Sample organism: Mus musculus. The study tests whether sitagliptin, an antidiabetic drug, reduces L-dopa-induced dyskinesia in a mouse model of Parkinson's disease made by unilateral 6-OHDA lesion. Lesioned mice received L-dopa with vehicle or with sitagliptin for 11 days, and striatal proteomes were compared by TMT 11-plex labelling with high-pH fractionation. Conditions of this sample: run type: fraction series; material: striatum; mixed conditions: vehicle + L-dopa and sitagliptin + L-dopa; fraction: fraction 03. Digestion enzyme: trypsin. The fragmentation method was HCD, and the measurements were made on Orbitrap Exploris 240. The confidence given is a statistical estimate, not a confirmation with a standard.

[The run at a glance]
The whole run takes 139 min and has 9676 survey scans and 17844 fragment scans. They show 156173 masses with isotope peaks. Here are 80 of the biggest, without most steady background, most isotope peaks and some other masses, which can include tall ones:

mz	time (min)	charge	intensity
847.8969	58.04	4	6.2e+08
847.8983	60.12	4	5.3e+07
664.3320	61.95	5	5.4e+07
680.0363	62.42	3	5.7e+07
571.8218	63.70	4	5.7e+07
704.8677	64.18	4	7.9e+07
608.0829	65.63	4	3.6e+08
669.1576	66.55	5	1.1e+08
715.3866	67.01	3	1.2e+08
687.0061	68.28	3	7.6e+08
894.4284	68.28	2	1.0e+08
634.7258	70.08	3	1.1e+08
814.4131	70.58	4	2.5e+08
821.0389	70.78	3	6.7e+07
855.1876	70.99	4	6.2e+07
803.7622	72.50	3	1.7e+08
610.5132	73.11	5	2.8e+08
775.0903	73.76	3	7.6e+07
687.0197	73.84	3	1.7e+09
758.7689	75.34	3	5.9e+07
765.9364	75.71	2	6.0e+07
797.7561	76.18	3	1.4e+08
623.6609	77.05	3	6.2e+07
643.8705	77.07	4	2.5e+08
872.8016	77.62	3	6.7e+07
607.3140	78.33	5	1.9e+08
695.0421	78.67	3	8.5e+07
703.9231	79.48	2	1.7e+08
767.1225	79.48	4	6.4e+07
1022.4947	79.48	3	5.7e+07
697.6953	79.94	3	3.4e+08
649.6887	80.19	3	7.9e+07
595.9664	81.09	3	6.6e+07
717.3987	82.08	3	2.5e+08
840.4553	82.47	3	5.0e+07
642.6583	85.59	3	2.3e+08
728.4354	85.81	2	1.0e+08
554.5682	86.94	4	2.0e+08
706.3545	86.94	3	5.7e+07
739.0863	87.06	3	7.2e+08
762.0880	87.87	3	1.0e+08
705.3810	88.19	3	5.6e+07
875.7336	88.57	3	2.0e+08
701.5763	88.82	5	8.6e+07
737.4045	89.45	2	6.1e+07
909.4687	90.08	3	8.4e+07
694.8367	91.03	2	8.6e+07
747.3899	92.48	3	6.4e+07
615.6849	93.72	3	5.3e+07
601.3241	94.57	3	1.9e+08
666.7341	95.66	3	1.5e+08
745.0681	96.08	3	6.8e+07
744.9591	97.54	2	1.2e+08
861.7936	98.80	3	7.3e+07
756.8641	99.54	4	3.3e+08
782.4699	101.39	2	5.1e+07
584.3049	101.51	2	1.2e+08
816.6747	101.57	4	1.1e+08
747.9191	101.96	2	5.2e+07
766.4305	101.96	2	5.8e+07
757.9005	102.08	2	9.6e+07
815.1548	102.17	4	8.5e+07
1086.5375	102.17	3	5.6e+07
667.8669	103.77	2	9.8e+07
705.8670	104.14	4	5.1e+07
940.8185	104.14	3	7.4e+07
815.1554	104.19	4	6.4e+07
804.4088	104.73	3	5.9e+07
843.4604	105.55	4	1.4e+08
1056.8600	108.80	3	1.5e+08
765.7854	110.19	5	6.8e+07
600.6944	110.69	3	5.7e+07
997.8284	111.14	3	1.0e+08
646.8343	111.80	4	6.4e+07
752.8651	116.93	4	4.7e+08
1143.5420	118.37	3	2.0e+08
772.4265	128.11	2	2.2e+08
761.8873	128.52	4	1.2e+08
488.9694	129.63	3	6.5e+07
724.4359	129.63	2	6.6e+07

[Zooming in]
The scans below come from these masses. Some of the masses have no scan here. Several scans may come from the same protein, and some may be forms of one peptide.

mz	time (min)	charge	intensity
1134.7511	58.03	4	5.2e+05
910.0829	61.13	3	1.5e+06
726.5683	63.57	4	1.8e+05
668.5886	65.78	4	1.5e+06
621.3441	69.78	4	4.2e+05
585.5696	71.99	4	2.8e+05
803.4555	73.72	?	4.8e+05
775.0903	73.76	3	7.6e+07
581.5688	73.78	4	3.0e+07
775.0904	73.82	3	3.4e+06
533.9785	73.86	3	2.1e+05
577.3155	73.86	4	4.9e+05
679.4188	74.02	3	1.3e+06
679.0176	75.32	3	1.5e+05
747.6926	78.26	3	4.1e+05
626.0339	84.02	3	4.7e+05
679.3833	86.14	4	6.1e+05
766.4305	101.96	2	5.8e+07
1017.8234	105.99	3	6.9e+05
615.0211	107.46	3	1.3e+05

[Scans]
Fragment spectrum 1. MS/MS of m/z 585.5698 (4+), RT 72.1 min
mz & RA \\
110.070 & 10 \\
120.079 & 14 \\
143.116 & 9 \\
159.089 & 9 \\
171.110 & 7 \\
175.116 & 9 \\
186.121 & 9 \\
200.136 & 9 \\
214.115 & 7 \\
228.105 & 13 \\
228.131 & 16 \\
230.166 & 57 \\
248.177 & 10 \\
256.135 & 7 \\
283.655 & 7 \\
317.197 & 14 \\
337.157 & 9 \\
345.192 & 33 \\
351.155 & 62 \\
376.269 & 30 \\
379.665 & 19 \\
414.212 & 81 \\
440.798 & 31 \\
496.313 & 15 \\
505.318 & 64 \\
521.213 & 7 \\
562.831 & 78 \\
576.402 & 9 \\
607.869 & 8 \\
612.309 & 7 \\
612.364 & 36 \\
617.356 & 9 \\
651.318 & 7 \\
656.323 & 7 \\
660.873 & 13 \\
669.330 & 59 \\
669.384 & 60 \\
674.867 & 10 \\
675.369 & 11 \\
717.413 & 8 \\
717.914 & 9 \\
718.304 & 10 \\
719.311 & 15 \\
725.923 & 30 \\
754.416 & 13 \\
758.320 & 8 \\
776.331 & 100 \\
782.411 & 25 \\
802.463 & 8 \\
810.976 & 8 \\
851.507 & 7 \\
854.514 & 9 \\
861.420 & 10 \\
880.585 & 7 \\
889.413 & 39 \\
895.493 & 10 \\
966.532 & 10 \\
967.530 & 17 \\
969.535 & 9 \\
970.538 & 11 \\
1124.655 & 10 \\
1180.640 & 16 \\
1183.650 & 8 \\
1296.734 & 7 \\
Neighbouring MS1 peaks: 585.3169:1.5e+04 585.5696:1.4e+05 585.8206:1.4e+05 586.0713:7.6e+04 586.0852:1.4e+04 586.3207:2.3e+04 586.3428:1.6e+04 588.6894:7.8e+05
Top hit: [+229.1629]-DC[+57.0215]P[+15.9949]TGILNVDEFK[+229.1629]K[+229.1629] (0.70)
Protein: Neuron-specific calcium-binding protein hippocalcin (Hpca, P84075), if the peptide is right
Peak labels: y1 376.269, y3 880.585, y3++ 440.798, y4++ 505.318, y5 1124.655, y5++ 562.831, y6++ 612.364, y7++ 669.384, y8++ 725.923, y10++ 810.976, b1 345.192, b4 719.311, b5 776.331, b6 889.413, y4-H2O++ 496.313, y7-NH3++ 660.873, y8-NH3++ 717.413, y10-NH3++ 802.463, b5-H2O 758.320, a1 317.197, a6 861.420, internal GI-CO 143.116, internal GI 171.110, internal NV-CO 186.121, internal LN-CO 200.136, internal NV 214.115, internal LN 228.131, imm(F) 120.079, cleaved tag 230.166, y8-NH3++ isotope 717.914

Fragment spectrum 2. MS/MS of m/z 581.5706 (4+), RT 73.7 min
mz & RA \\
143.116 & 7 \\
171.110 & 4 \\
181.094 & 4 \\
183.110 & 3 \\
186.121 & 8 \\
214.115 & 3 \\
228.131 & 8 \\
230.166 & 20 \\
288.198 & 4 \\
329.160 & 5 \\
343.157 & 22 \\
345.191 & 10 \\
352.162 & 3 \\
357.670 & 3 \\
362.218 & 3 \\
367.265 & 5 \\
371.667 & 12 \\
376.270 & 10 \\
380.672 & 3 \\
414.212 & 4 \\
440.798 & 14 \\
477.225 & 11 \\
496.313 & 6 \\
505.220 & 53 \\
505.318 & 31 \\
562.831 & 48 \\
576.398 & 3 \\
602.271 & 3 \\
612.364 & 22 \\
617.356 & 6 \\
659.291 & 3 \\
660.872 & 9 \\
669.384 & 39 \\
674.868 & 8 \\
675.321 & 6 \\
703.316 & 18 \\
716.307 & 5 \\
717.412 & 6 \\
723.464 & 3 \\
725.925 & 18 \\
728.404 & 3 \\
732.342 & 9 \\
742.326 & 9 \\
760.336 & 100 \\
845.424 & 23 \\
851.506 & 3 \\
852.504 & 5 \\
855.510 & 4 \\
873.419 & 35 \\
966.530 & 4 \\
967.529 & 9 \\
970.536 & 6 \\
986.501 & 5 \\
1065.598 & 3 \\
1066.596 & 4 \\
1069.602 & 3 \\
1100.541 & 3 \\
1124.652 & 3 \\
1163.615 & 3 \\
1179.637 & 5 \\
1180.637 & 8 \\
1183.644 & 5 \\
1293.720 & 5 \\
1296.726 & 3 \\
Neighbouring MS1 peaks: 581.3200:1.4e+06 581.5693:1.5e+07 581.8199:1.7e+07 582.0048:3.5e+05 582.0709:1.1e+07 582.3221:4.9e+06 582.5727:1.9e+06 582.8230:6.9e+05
Top hit: [+229.1629]-DC[+57.0215]PTGILNVDEFK[+229.1629]K[+229.1629] (0.99)
Protein: Neuron-specific calcium-binding protein hippocalcin (Hpca, P84075)
Peak labels: y1 376.270, y2++ 367.265, y3++ 440.798, y4++ 505.318, y5 1124.652, y5++ 562.831, y6++ 612.364, y7++ 669.384, y8++ 725.925, b1 345.191, b2 505.220, b3 602.271, b4 703.316, b5 760.336, b6 873.419, b7 986.501, b8 1100.541, y4-H2O++ 496.313, y7-NH3++ 660.872, y8-NH3++ 717.412, b5-H2O 742.326, a2 477.225, a4 675.321, a5 732.342, a6 845.424, internal GI-CO 143.116, internal GI 171.110, internal NV-CO 186.121, internal NV 214.115, internal LN 228.131, cleaved tag 230.166

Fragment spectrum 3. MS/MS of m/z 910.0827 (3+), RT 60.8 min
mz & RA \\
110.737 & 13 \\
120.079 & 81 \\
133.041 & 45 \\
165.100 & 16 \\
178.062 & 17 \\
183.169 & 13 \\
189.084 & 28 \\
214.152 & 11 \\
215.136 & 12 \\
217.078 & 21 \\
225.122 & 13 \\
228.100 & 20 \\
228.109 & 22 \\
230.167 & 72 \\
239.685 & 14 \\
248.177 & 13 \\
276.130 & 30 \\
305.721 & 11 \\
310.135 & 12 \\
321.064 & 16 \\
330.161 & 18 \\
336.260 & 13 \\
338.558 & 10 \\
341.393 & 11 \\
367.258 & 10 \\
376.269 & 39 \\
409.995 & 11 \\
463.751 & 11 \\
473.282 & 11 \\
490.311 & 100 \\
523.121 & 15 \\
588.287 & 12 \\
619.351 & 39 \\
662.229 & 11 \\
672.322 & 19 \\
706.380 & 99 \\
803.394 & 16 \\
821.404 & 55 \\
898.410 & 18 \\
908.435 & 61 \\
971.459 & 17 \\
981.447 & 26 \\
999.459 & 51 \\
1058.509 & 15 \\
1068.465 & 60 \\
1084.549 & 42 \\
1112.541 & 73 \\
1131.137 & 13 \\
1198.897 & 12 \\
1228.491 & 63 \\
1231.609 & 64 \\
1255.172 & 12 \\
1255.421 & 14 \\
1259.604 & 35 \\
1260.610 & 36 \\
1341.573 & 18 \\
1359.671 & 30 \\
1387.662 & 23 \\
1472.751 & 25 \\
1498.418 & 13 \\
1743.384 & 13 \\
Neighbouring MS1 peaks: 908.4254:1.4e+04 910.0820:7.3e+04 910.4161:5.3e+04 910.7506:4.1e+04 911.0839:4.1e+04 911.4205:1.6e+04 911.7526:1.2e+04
Top hit: SEIEGRPETIFQLC[+57.0215]C[+57.0215]SDSENK[+229.1629] (0.99)
Protein: Rho guanine nucleotide exchange factor TIAM2 (Tiam2, Q6ZPF3)
Peak labels: y1 376.269, y2 490.311, y3 619.351, y4 706.380, y5 821.404, y6 908.435, y7 1068.465, y8 1228.491, y9 1341.573, b2 217.078, b3 330.161, b6 672.322, b8 898.410, b9 999.459, b10 1112.541, b11 1259.604, b12 1387.662, y2-NH3 473.282, y5-H2O 803.394, b9-H2O 981.447, a2 189.084, a9 971.459, a10 1084.549, a11 1231.609, a12 1359.671, internal TI 215.136, internal FQ 276.130, internal C[+57.0215]C[+57.0215] 321.064, internal C[+57.0215]C[+57.0215]SD 523.121, imm(F) 120.079, imm(C(cam)) 133.041, cleaved tag 230.167, b11 isotope 1260.610

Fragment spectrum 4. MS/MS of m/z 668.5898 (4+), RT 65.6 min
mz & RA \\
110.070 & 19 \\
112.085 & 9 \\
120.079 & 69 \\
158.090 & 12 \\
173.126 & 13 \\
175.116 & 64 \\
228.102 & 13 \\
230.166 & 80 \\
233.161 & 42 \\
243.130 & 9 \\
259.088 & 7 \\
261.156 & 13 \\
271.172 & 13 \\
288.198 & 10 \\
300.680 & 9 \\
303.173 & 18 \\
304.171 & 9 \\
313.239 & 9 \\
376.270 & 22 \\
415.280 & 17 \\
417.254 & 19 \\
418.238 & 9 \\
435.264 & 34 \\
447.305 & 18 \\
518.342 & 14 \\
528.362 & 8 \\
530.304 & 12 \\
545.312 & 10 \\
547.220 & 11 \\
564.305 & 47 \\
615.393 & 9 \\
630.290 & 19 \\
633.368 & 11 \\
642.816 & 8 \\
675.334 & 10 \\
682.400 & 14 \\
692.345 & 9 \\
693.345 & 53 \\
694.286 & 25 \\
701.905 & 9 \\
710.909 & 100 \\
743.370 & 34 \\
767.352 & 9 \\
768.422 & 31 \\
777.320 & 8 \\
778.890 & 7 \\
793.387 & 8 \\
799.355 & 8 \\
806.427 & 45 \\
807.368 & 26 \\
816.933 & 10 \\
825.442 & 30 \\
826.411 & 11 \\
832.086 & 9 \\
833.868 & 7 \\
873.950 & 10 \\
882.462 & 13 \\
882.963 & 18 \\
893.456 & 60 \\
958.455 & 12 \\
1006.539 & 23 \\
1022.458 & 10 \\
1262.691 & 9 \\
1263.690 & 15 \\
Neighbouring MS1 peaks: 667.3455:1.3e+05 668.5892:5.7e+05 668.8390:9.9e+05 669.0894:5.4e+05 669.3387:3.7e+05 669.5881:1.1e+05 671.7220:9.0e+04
Top hit: IFRQM[+15.9949]DTNNDGK[+229.1629]LSLEEFIR (0.99)
Protein: Neuron-specific calcium-binding protein hippocalcin (Hpca, P84075)
Peak labels: y1 175.116, y2 288.198, y3 435.264, y4 564.305, y5 693.345, y6 806.427, y7 893.456, y8 1006.539, y9++ 682.400, y10++ 710.909, y11++ 768.422, y12++ 825.442, y13++ 882.462, b2 261.156, b3 417.254, b4 545.312, b5 692.345, b6 807.368, b8 1022.458, y1-NH3 158.090, y2-NH3 271.172, y3-NH3 418.238, y5-H2O 675.334, y10-H2O++ 701.905, y12-NH3++ 816.933, y13-NH3++ 873.950, b6-CH4SO 743.370, b8-CH4SO 958.455, a2 233.161, internal LE 243.130, internal EE 259.088, internal FR 304.171, internal GK[+229.1629] 415.280, internal GK[+229.1629]L 528.362, internal DGK[+229.1629] 530.304, internal RQM[+15.9949]D 547.220, internal GK[+229.1629]LS 615.393, imm(R-NH3) 112.085, imm(F) 120.079, cleaved tag 230.166, y13++ isotope 882.963

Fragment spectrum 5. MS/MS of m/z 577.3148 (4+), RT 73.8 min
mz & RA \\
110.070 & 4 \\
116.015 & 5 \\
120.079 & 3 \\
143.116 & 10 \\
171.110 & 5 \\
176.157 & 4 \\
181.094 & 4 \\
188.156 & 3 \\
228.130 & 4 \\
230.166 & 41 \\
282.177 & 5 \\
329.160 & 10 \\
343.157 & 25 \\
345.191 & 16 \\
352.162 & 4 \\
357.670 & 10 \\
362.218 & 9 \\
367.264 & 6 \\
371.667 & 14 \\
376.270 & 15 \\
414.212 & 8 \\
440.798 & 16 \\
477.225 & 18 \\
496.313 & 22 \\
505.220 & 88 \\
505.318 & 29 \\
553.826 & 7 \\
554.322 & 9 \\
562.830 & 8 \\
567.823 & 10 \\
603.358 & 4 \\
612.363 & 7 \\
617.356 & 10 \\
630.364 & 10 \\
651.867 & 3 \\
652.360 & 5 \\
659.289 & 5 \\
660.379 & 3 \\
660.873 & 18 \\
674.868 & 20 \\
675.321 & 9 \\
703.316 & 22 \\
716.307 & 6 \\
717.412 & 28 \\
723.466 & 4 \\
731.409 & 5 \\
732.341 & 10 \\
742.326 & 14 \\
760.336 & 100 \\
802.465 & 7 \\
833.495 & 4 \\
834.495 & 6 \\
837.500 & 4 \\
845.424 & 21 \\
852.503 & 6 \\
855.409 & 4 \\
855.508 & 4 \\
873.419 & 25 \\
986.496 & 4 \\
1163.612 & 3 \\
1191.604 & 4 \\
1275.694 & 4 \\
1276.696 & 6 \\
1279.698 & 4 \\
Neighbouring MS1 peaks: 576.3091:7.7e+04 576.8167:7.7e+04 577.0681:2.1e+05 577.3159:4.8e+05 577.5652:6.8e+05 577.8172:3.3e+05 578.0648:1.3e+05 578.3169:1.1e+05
Against scan 2, this peptide measures about 17.02 Da lighter. Shared peaks include scan 2's b6, b7, y1, y2++, y3++, y4++, y5++ and y6++. Shifted by that mass, divided by the ion's charge: that scan's y7++ to 660.873, y8++ to 717.412.
Top hit: [+229.1629]-DC[+57.0215]PTGILN[-17.0265]VDEFK[+229.1629]K[+229.1629] (0.75)
Protein: Neuron-specific calcium-binding protein hippocalcin (Hpca, P84075), if the peptide is right
Peak labels: y1 376.270, y2++ 367.264, y3++ 440.798, y4++ 505.318, y5++ 562.830, y6++ 612.363, y7++ 660.873, y8++ 717.412, y10++ 802.465, b1 345.191, b2 505.220, b4 703.316, b5 760.336, b6 873.419, b7 986.496, y4-H2O++ 496.313, y5-H2O++ 553.826, y5-NH3++ 554.322, y6-H2O++ 603.358, y7-H2O++ 651.867, y7-NH3++ 652.360, b5-H2O 742.326, b6-H2O 855.409, a2 477.225, a4 675.321, a5 732.341, a6 845.424, internal GI-CO 143.116, internal GI 171.110, imm(F) 120.079, cleaved tag 230.166

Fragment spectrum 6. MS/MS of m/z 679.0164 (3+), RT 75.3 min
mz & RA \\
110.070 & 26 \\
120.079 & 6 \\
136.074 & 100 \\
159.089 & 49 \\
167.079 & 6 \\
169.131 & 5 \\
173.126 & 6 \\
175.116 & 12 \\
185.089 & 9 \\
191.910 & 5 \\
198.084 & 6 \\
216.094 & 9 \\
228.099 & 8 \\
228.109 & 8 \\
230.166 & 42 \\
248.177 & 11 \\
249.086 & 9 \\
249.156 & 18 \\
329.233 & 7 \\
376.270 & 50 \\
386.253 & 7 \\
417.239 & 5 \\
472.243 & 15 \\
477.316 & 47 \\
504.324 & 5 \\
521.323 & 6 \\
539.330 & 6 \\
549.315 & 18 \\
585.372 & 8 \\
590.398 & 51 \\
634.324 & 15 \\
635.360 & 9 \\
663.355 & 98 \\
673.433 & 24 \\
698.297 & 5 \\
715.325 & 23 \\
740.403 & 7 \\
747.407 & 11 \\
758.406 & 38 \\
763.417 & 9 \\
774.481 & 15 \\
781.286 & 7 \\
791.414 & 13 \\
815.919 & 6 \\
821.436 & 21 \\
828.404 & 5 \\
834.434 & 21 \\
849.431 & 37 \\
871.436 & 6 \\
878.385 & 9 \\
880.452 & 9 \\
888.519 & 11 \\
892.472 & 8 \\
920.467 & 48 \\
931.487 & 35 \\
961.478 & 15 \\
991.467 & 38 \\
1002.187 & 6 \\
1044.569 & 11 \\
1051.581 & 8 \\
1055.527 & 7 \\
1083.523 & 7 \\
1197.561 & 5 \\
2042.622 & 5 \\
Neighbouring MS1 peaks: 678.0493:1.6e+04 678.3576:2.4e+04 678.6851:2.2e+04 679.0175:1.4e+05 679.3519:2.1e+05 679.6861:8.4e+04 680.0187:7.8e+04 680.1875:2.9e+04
Top hit: [+229.1629]-VGYNWAYNTM[+15.9949]LTK[+229.1629] (0.99)
Protein: GATOR1 complex protein DEPDC5 (Depdc5, P61460)
Peak labels: y1 376.270, y2 477.316, y3 590.398, b1 329.233, b2 386.253, b3 549.315, b4 663.355, b5 849.431, b6 920.467, b7 1083.523, b8 1197.561, y4-CH4SO 673.433, y5-CH4SO 774.481, y6-CH4SO 888.519, y7-CH4SO 1051.581, a3 521.323, a4 635.360, a5 821.436, a6 892.472, a7 1055.527, internal NT-H2O 198.084, internal NT 216.094, internal TM[+15.9949] 249.086, imm(Y) 136.074, imm(W) 159.089, cleaved tag 230.166

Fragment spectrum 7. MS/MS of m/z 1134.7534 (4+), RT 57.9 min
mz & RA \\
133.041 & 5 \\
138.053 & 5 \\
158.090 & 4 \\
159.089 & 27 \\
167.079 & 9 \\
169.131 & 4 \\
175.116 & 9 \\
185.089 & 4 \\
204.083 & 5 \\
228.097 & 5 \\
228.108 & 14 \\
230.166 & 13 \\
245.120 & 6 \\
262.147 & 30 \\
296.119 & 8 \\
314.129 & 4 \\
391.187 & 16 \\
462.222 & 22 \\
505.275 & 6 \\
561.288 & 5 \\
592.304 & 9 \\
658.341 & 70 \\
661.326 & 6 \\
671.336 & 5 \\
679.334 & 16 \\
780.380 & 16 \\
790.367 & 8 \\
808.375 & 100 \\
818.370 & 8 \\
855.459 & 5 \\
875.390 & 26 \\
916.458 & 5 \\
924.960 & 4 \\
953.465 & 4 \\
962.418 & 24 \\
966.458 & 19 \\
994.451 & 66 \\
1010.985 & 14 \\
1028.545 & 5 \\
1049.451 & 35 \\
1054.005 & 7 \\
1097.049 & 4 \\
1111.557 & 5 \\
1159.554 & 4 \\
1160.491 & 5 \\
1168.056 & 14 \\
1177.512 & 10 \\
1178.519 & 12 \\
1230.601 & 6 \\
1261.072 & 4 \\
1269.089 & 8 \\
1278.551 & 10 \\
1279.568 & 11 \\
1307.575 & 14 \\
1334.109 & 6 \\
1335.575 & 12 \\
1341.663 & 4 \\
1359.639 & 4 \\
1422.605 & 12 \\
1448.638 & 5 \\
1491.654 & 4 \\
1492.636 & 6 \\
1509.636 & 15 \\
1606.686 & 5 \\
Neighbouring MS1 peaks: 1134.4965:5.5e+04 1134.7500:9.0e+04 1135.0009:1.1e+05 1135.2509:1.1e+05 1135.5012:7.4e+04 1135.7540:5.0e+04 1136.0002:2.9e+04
Top hit: [+229.1629]-TSSSSEWPSEPSK[+229.1629]GNSLDSDEC[+57.0215]SLSSGTQSSGC[+57.0215]PVAESR selected as M+1 (0.99)
Protein: Rho guanine nucleotide exchange factor TIAM2 (Tiam2, Q6ZPF3)
Peak labels: y1 175.116, y2 262.147, y3 391.187, y4 462.222, y5 561.288, y6 658.341, y7 818.370, y8 875.390, y9 962.418, y10 1049.451, y11 1177.512, y12 1278.551, y13 1335.575, y14 1422.605, y15 1509.636, b3 505.275, b4 592.304, b5 679.334, b6 808.375, b7 994.451, b10 1307.575, b12 1491.654, b13++ 924.960, b14++ 953.465, b16++ 1054.005, b18++ 1168.056, b20++ 1269.089, y1-NH3 158.090, y2-NH3 245.120, y11-NH3 1160.491, b5-H2O 661.326, b6-H2O 790.367, b18-NH3++ 1159.554, a6 780.380, a7 966.458, internal PS-H2O 167.079, internal PS 185.089, internal PSE-H2O 296.119, internal PSE 314.129, internal PSEPSK[+229.1629] 855.459, imm(C(cam)) 133.041, imm(W) 159.089, cleaved tag 230.166, y11 isotope 1178.519

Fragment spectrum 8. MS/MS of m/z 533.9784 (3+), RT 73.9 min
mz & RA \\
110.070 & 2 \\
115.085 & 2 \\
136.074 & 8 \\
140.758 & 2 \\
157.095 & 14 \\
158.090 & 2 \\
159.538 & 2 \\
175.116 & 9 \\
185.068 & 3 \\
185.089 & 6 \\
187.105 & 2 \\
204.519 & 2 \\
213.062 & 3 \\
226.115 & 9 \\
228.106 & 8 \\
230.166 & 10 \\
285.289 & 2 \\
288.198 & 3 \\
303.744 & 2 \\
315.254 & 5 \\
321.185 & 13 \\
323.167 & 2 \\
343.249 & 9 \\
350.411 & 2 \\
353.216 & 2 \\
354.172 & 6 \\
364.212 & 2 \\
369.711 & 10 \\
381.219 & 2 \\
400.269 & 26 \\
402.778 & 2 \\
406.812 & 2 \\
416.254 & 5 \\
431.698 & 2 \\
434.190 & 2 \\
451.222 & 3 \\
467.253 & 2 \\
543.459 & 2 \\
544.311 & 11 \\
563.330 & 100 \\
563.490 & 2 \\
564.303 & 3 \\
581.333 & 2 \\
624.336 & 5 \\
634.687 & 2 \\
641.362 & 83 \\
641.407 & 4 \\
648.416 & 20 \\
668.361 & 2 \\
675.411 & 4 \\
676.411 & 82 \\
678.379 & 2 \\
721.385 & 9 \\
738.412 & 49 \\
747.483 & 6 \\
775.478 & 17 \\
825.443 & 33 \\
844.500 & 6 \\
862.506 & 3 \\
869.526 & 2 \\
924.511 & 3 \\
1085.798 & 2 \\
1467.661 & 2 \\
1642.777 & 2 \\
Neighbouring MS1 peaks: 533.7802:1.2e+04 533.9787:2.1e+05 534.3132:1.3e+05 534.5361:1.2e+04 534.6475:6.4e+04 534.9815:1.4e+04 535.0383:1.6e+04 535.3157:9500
Top hit: [+229.1629]-LGYLVSPPQQIR (0.99)
Protein: E3 ubiquitin-protein ligase RBBP6 (Rbbp6, P97868)
Peak labels: y1 175.116, y2 288.198, y3 416.254, y4 544.311, y5 641.362, y5++ 321.185, y6 738.412, y6++ 369.711, y7 825.443, y8 924.511, b1 343.249, b2 400.269, b3 563.330, b4 676.411, b5 775.478, b6 862.506, y1-NH3 158.090, y5-NH3 624.336, y6-NH3 721.385, b6-H2O 844.500, a1 315.254, a4 648.416, a5 747.483, internal SP-CO 157.095, internal SP 185.089, internal VS 187.105, internal PQ 226.115, internal PPQ 323.167, internal PQQ 354.172, internal PPQQ 451.222, internal PQQI 467.253, internal PPQQI 564.303, imm(Y) 136.074, cleaved tag 230.166

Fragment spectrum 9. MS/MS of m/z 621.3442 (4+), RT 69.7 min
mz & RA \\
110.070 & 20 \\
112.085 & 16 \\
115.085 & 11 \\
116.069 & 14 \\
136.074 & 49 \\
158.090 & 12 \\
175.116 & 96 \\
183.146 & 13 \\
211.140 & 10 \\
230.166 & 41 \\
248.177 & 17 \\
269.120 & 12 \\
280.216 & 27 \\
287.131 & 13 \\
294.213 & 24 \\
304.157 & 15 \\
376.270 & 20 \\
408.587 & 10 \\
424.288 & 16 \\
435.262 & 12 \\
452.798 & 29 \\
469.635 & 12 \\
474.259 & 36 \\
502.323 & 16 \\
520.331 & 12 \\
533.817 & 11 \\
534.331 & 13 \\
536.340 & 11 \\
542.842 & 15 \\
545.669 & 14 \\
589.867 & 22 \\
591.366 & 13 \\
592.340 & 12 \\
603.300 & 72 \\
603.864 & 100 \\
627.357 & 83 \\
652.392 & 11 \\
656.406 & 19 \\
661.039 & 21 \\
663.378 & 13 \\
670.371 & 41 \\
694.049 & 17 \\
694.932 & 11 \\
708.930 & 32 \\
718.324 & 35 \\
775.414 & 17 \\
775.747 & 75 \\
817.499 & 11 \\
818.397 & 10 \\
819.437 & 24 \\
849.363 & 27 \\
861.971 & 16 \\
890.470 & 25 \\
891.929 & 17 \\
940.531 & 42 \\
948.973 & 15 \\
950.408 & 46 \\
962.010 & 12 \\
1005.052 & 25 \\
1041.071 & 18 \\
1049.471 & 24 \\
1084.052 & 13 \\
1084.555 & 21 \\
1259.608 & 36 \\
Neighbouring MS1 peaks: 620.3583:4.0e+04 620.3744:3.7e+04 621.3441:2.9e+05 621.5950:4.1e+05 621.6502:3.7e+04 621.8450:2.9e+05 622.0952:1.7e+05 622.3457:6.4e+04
Top hit: [+229.1629]-K[+229.1629]LFGYRPLVTMDEAVER (0.99)
Protein: Sterol-4-alpha-carboxylate 3-dehydrogenase, decarboxylating (Nsdhl, Q9R1J0)
Peak labels: y1 175.116, y2 304.157, y4 474.259, y5 603.300, y6 718.324, y7 849.363, y8 950.408, y9 1049.471, y11 1259.608, y14++ 818.397, y15++ 891.929, b1++ 294.213, b3++ 424.288, b4++ 452.798, b5++ 534.331, b6+++ 408.587, b10++ 817.499, b12++ 940.531, b12+++ 627.357, b13++ 1005.052, b13+++ 670.371, b14+++ 694.049, y1-NH3 158.090, y2-NH3 287.131, b6-NH3++ 603.864, b7-NH3++ 652.392, b8-NH3++ 708.930, internal PL-CO 183.146, internal PL 211.140, imm(R-NH3) 112.085, imm(Y) 136.074, cleaved tag 230.166

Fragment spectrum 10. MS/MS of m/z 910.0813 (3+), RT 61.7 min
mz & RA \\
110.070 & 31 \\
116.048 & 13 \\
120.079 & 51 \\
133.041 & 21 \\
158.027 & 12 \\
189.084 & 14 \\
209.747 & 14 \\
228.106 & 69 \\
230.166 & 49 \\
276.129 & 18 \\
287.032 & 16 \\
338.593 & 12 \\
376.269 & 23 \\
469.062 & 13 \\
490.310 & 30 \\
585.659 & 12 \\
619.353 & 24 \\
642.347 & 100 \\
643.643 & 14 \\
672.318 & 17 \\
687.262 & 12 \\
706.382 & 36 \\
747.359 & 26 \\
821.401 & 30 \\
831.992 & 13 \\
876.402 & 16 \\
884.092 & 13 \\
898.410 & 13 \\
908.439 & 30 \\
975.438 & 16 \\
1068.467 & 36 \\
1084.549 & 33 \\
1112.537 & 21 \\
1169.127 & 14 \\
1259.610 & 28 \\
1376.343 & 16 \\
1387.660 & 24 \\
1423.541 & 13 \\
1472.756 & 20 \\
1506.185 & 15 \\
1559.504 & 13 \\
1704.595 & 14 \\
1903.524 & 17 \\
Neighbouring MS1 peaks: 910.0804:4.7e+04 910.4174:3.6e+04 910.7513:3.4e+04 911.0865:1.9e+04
The same precursor as scan 3. Recurring here: that scan's b12, y1, y2, y3, y4, y5, y6 and y7.
Top hit: SEIEGRPETIFQLC[+57.0215]C[+57.0215]SDSENK[+229.1629] (0.99)
Protein: Rho guanine nucleotide exchange factor TIAM2 (Tiam2, Q6ZPF3)
Peak labels: y1 376.269, y2 490.310, y3 619.353, y4 706.382, y5 821.401, y6 908.439, y7 1068.467, b6 672.318, b8 898.410, b10 1112.537, b11 1259.610, b12 1387.660, a2 189.084, a10 1084.549, imm(F) 120.079, imm(C(cam)) 133.041, cleaved tag 230.166

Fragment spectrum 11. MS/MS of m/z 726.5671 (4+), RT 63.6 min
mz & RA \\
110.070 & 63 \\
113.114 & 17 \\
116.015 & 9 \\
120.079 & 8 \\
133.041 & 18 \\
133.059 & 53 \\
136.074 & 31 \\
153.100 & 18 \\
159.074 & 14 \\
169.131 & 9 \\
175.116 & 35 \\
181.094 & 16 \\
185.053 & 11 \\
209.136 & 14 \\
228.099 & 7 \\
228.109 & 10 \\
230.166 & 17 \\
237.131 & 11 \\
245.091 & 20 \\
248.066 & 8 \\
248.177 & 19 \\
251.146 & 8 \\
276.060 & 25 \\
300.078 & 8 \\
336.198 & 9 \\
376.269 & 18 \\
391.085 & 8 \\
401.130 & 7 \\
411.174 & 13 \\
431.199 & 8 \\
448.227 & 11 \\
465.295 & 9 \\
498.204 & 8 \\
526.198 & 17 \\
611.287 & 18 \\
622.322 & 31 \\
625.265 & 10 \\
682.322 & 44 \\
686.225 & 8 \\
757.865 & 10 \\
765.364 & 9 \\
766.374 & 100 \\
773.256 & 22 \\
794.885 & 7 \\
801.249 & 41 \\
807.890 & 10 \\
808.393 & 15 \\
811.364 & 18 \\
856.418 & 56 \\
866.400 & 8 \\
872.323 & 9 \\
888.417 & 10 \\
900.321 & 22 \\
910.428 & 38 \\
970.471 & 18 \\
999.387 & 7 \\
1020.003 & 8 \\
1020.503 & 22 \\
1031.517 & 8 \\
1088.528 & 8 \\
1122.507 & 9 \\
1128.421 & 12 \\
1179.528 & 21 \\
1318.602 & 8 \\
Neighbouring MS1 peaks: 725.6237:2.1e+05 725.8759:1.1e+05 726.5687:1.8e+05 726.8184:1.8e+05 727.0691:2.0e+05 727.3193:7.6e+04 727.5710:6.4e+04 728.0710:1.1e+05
Top hit: DC[+57.0215]DC[+57.0215]LHVVEPM[+15.9949]PVRGPDVEAYC[+57.0215]LR (0.98)
Protein: Transmembrane protein 9B (Tmem9b, Q9JJR8)
Peak labels: y1 175.116, y3 448.227, y4 611.287, y5 682.322, y6 811.364, y7 910.428, y9 1122.507, y10 1179.528, y13++ 766.374, y15++ 888.417, b2 276.060, b3 391.085, b6 801.249, b6++ 401.130, b7 900.321, b8 999.387, b9 1128.421, y3-NH3 431.199, y11-NH3 1318.602, y13-NH3++ 757.865, y15-CH4SO++ 856.418, a2 248.066, a6 773.256, a7 872.323, internal HV-CO 209.136, internal HV 237.131, internal PM[+15.9949] 245.091, internal LH 251.146, internal HVV 336.198, internal C[+57.0215]LH 411.174, internal DC[+57.0215]LH 526.198, internal PVRGPD 622.322, imm(H) 110.070, imm(C(cam)) 133.041, imm(Y) 136.074

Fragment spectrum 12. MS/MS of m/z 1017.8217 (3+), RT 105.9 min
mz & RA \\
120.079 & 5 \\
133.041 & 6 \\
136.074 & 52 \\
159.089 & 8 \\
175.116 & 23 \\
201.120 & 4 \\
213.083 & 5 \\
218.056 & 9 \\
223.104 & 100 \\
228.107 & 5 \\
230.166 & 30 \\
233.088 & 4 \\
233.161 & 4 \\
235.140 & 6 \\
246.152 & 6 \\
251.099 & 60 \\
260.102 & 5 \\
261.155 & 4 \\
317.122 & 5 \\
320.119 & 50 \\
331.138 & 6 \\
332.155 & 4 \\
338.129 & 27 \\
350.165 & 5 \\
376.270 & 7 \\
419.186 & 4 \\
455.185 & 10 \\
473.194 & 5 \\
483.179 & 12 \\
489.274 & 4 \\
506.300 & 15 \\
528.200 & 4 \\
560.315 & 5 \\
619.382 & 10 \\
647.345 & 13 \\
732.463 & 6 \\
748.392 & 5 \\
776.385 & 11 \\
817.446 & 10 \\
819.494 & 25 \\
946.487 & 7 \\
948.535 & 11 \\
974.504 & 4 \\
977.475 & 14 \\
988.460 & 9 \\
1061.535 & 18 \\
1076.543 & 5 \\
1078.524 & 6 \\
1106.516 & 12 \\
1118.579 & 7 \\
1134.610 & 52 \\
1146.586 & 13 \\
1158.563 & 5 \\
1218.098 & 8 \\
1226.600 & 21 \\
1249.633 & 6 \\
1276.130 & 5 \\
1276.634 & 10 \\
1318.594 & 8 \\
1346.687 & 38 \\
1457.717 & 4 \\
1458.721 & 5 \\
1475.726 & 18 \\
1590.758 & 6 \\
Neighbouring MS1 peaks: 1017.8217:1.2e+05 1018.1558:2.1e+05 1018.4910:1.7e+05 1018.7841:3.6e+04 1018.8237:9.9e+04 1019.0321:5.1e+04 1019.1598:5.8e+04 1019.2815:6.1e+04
Top hit: SYSYVC[+57.0215]GISSK[+229.1629]DEPDWESLIFLAR (0.99)
Protein: GMP synthase [glutamine-hydrolyzing] (Gmps, Q3THK7)
Peak labels: y1 175.116, y2 246.152, y4 506.300, y5 619.382, y6 732.463, y7 819.494, y8 948.535, y9 1134.610, y10 1249.633, y11 1346.687, y12 1475.726, y13 1590.758, y14++ 974.504, y16++ 1061.535, y18++ 1146.586, y19++ 1226.600, y20++ 1276.130, b2 251.099, b3 338.129, y4-NH3 489.274, y12-H2O 1457.717, y19-NH3++ 1218.098, b2-H2O 233.088, b3-H2O 320.119, b4-H2O 483.179, a2 223.104, internal IS 201.120, internal PD 213.083, internal C[+57.0215]G 218.056, internal IF-CO 233.161, internal VC[+57.0215] 260.102, internal IF 261.155, internal VC[+57.0215]G 317.122, internal C[+57.0215]GI 331.138, internal SYV-H2O 332.155, internal SYV 350.165, internal EPDW 528.200, internal SK[+229.1629]D 560.315, internal SSK[+229.1629]D 647.345, imm(F) 120.079, imm(C(cam)) 133.041, imm(Y) 136.074, imm(W) 159.089, cleaved tag 230.166, y20++ isotope 1276.634, y12-H2O isotope 1458.721

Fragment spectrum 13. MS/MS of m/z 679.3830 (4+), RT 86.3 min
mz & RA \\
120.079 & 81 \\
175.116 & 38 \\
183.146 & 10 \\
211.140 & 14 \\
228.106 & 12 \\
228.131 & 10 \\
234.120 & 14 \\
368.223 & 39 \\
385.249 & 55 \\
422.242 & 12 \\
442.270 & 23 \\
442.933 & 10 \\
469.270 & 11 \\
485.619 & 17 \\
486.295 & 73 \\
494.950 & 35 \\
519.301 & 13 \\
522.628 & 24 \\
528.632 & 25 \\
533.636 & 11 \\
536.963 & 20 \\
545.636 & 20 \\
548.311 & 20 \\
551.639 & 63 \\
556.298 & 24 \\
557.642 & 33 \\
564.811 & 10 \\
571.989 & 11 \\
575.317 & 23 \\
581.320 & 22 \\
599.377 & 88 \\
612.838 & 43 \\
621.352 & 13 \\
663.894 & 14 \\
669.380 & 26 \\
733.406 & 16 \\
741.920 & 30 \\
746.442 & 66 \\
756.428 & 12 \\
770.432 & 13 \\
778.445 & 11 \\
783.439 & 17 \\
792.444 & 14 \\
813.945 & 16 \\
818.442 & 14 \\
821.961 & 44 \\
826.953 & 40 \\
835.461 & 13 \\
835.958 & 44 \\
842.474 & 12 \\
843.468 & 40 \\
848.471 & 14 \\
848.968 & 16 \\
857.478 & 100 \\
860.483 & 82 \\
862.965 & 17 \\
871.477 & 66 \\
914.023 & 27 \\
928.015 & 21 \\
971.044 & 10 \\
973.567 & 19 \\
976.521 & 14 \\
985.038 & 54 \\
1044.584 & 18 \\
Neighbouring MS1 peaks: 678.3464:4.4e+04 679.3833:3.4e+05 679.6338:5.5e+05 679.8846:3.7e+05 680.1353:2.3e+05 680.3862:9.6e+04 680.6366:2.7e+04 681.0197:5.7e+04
Top hit: [+229.1629]-RIGTADRELIQTSALNFLTPLR (0.99)
Protein: Endophilin-B1 (Sh3glb1, Q9JK48)
Peak labels: y1 175.116, y3 385.249, y4 486.295, y5 599.377, y6 746.442, y7 860.483, y8 973.567, b6 843.468, b6++ 422.242, b8++ 564.811, b9++ 621.352, b11++ 741.920, b11+++ 494.950, b12++ 792.444, b12+++ 528.632, b13++ 835.958, b13+++ 557.642, b14++ 871.477, b14+++ 581.320, b15++ 928.015, b16++ 985.038, y3-NH3 368.223, y4-NH3 469.270, y7-H2O 842.474, b8-NH3++ 556.298, b9-NH3++ 612.838, b10-NH3++ 669.380, b11-NH3++ 733.406, b12-H2O++ 783.439, b13-H2O++ 826.953, b14-NH3++ 862.965, b16-NH3++ 976.521, internal PL-CO 183.146, internal PL 211.140, internal LN 228.131, imm(F) 120.079

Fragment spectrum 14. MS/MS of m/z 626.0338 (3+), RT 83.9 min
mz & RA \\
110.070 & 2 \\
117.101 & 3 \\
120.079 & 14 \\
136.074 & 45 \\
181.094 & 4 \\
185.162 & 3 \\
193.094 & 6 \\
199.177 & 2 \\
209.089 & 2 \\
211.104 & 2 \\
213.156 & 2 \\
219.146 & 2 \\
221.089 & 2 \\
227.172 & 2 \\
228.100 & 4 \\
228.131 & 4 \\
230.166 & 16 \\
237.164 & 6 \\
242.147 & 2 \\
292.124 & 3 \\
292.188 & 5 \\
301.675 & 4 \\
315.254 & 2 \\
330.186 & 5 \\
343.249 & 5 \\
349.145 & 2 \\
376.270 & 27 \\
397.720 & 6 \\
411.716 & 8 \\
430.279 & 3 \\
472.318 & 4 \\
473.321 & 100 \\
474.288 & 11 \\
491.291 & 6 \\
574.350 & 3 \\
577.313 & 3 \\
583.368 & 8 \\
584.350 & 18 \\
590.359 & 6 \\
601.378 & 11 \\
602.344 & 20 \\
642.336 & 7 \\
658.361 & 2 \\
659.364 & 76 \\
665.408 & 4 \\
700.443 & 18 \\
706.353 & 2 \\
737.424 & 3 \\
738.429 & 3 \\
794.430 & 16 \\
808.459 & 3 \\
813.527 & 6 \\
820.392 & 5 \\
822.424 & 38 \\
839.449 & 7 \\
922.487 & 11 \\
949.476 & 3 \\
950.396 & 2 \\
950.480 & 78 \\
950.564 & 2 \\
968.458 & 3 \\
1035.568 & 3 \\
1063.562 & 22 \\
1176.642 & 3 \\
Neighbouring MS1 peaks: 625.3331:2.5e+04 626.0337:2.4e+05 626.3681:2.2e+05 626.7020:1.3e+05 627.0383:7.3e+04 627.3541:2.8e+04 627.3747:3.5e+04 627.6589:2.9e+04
Top hit: [+229.1629]-LMQGYQIIVQPK[+229.1629] (0.99)
Protein: GATOR1 complex protein DEPDC5 (Depdc5, P61460)
Peak labels: y1 376.270, y2 473.321, y2++ 237.164, y3 601.378, y4 700.443, y5 813.527, b1 343.249, b2 474.288, b3 602.344, b4 659.364, b5 822.424, b6 950.480, b7 1063.562, b8 1176.642, y3-H2O 583.368, y3-NH3 584.350, b4-NH3 642.336, a1 315.254, a3 574.350, a5 794.430, a6 922.487, a7 1035.568, internal IV-CO 185.162, internal GY-CO 193.094, internal II-CO 199.177, internal IV 213.156, internal GY 221.089, internal II 227.172, internal VQ 228.131, internal QI 242.147, internal YQ 292.124, internal QGY 349.145, imm(Y) 136.074, cleaved tag 230.166
Another precursor seems to contribute: [+229.1629]-TVM[+15.9949]ENFVAFVDK[+229.1629], charge 3, m/z 625.33; its peaks: b2 430.279, y2 491.291, b3 577.313, y3 590.359, b4 706.353, y4 737.424, y5 808.459, b5 820.392

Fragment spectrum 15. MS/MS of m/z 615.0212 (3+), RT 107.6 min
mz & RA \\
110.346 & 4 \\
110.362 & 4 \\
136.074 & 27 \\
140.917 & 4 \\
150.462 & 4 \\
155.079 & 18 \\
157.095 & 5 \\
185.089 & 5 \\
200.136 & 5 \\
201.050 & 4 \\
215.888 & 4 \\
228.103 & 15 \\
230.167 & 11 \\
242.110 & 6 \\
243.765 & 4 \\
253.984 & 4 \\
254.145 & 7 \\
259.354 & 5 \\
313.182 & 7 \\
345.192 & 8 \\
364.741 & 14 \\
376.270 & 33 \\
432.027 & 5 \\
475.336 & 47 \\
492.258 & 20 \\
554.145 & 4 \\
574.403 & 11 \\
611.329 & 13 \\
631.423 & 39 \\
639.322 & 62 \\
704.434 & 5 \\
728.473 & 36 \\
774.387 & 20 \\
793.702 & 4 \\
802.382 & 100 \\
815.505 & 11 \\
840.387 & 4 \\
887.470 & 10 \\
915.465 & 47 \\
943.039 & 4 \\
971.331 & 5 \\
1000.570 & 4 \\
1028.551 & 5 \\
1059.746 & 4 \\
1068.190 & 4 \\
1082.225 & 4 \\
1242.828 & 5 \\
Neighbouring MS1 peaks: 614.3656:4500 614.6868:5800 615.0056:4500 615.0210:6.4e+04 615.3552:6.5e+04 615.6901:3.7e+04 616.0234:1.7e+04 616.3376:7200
Top hit: [+229.1629]-DFFYIISPGVVK[+229.1629] (0.99)
Protein: Polypeptide N-acetylgalactosaminyltransferase 13 (Galnt13, Q8CF93)
Peak labels: y1 376.270, y2 475.336, y3 574.403, y4 631.423, y5 728.473, y5++ 364.741, y6 815.505, b1 345.192, b2 492.258, b3 639.322, b4 802.382, b5 915.465, b6 1028.551, a3 611.329, a4 774.387, a5 887.470, internal PG 155.079, internal GV 157.095, internal SP 185.089, internal SPG 242.110, internal PGV 254.145, imm(Y) 136.074, cleaved tag 230.167

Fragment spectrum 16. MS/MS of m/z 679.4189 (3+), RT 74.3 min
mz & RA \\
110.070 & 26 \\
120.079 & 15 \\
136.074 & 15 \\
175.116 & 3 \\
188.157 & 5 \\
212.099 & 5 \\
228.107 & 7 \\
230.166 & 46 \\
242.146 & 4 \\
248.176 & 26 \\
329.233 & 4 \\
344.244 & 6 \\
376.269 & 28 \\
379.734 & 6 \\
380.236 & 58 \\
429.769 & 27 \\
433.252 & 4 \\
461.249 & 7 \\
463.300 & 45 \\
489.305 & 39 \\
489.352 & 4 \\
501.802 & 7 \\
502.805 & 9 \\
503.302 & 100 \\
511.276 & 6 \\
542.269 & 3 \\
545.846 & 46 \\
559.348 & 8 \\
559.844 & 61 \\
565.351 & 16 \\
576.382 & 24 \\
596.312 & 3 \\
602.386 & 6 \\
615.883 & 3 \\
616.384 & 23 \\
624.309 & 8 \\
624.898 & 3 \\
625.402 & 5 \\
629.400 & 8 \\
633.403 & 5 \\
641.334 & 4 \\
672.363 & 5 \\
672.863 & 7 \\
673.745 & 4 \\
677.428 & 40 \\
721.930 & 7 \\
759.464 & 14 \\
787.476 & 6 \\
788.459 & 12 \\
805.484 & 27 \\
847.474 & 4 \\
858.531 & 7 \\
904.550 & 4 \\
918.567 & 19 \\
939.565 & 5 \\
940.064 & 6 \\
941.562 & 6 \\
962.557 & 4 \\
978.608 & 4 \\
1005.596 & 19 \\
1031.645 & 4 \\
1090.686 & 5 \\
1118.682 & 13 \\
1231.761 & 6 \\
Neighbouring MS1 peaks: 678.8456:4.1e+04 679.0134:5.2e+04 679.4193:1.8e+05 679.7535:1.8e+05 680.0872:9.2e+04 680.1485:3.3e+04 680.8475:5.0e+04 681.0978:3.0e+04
Top hit: [+229.1629]-GK[+229.1629]DVFIIQTISK[+229.1629] (0.99)
Protein: Phosphoribosyl pyrophosphate synthase-associated protein 2 (Prpsap2, Q8R574)
Peak labels: y1 376.269, y2 463.300, y3 576.382, y4 677.428, y5 805.484, y6 918.567, y7 1031.645, b3 759.464, b3++ 380.236, b4 858.531, b4++ 429.769, b5 1005.596, b5++ 503.302, b6 1118.682, b6++ 559.844, b7 1231.761, b7++ 616.384, b10++ 787.476, y5-NH3 788.459, b9-H2O++ 721.930, a6 1090.686, precursor-NH3+++ 673.745, internal IQ 242.146, imm(F) 120.079, cleaved tag 230.166

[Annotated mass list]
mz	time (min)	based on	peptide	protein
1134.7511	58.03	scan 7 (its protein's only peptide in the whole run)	[+229.1629]-TSSSSEWPSEPSK[+229.1629]GNSLDSDEC[+57.0215]SLSSGTQSSGC[+57.0215]PVAESR selected as M+1	Tiam2 (rests on one peptide)
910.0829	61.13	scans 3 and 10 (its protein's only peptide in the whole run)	SEIEGRPETIFQLC[+57.0215]C[+57.0215]SDSENK[+229.1629]	Tiam2 (rests on one peptide)
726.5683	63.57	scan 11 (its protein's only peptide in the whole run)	DC[+57.0215]DC[+57.0215]LHVVEPM[+15.9949]PVRGPDVEAYC[+57.0215]LR	Tmem9b (rests on one peptide)
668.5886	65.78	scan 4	IFRQM[+15.9949]DTNNDGK[+229.1629]LSLEEFIR	Hpca
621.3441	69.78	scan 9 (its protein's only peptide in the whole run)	[+229.1629]-K[+229.1629]LFGYRPLVTMDEAVER	Nsdhl (rests on one peptide)
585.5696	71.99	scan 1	[+229.1629]-DC[+57.0215]P[+15.9949]TGILNVDEFK[+229.1629]K[+229.1629] (uncertain)	Hpca, if the peptide is right
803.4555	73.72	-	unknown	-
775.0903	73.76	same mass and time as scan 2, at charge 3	[+229.1629]-DC[+57.0215]PTGILNVDEFK[+229.1629]K[+229.1629]	Hpca
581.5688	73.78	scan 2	[+229.1629]-DC[+57.0215]PTGILNVDEFK[+229.1629]K[+229.1629]	Hpca
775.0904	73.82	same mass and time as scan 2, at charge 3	[+229.1629]-DC[+57.0215]PTGILNVDEFK[+229.1629]K[+229.1629]	Hpca
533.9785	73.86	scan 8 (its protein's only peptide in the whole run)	[+229.1629]-LGYLVSPPQQIR	Rbbp6 (rests on one peptide)
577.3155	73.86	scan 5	[+229.1629]-DC[+57.0215]PTGILN[-17.0265]VDEFK[+229.1629]K[+229.1629] (uncertain)	Hpca, if the peptide is right
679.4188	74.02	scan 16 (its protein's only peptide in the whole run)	[+229.1629]-GK[+229.1629]DVFIIQTISK[+229.1629]	Prpsap2 (rests on one peptide)
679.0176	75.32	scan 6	[+229.1629]-VGYNWAYNTM[+15.9949]LTK[+229.1629]	Depdc5
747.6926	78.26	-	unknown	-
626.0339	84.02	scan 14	[+229.1629]-LMQGYQIIVQPK[+229.1629]	Depdc5
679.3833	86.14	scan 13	[+229.1629]-RIGTADRELIQTSALNFLTPLR	Sh3glb1
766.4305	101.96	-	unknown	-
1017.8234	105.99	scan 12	SYSYVC[+57.0215]GISSK[+229.1629]DEPDWESLIFLAR	Gmps
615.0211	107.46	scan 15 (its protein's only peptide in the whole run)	[+229.1629]-DFFYIISPGVVK[+229.1629]	Galnt13 (rests on one peptide)

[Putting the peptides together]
- Scans 2 and 4: 2 peptides of Neuron-specific calcium-binding protein hippocalcin (Hpca, P84075). These scans cover residues 37-50 and 152-171 of its 193 residues. Scans 1 and 5 may belong here too.
- Scans 3, 7 and 10: 2 peptides of Rho guanine nucleotide exchange factor TIAM2 (Tiam2, Q6ZPF3). These scans cover residues 1444-1464 and 1521-1559 of its 1715 residues.
- Scans 6 and 14: 2 peptides of GATOR1 complex protein DEPDC5 (Depdc5, P61460). These scans cover residues 797-808 and 1532-1544 of its 1591 residues.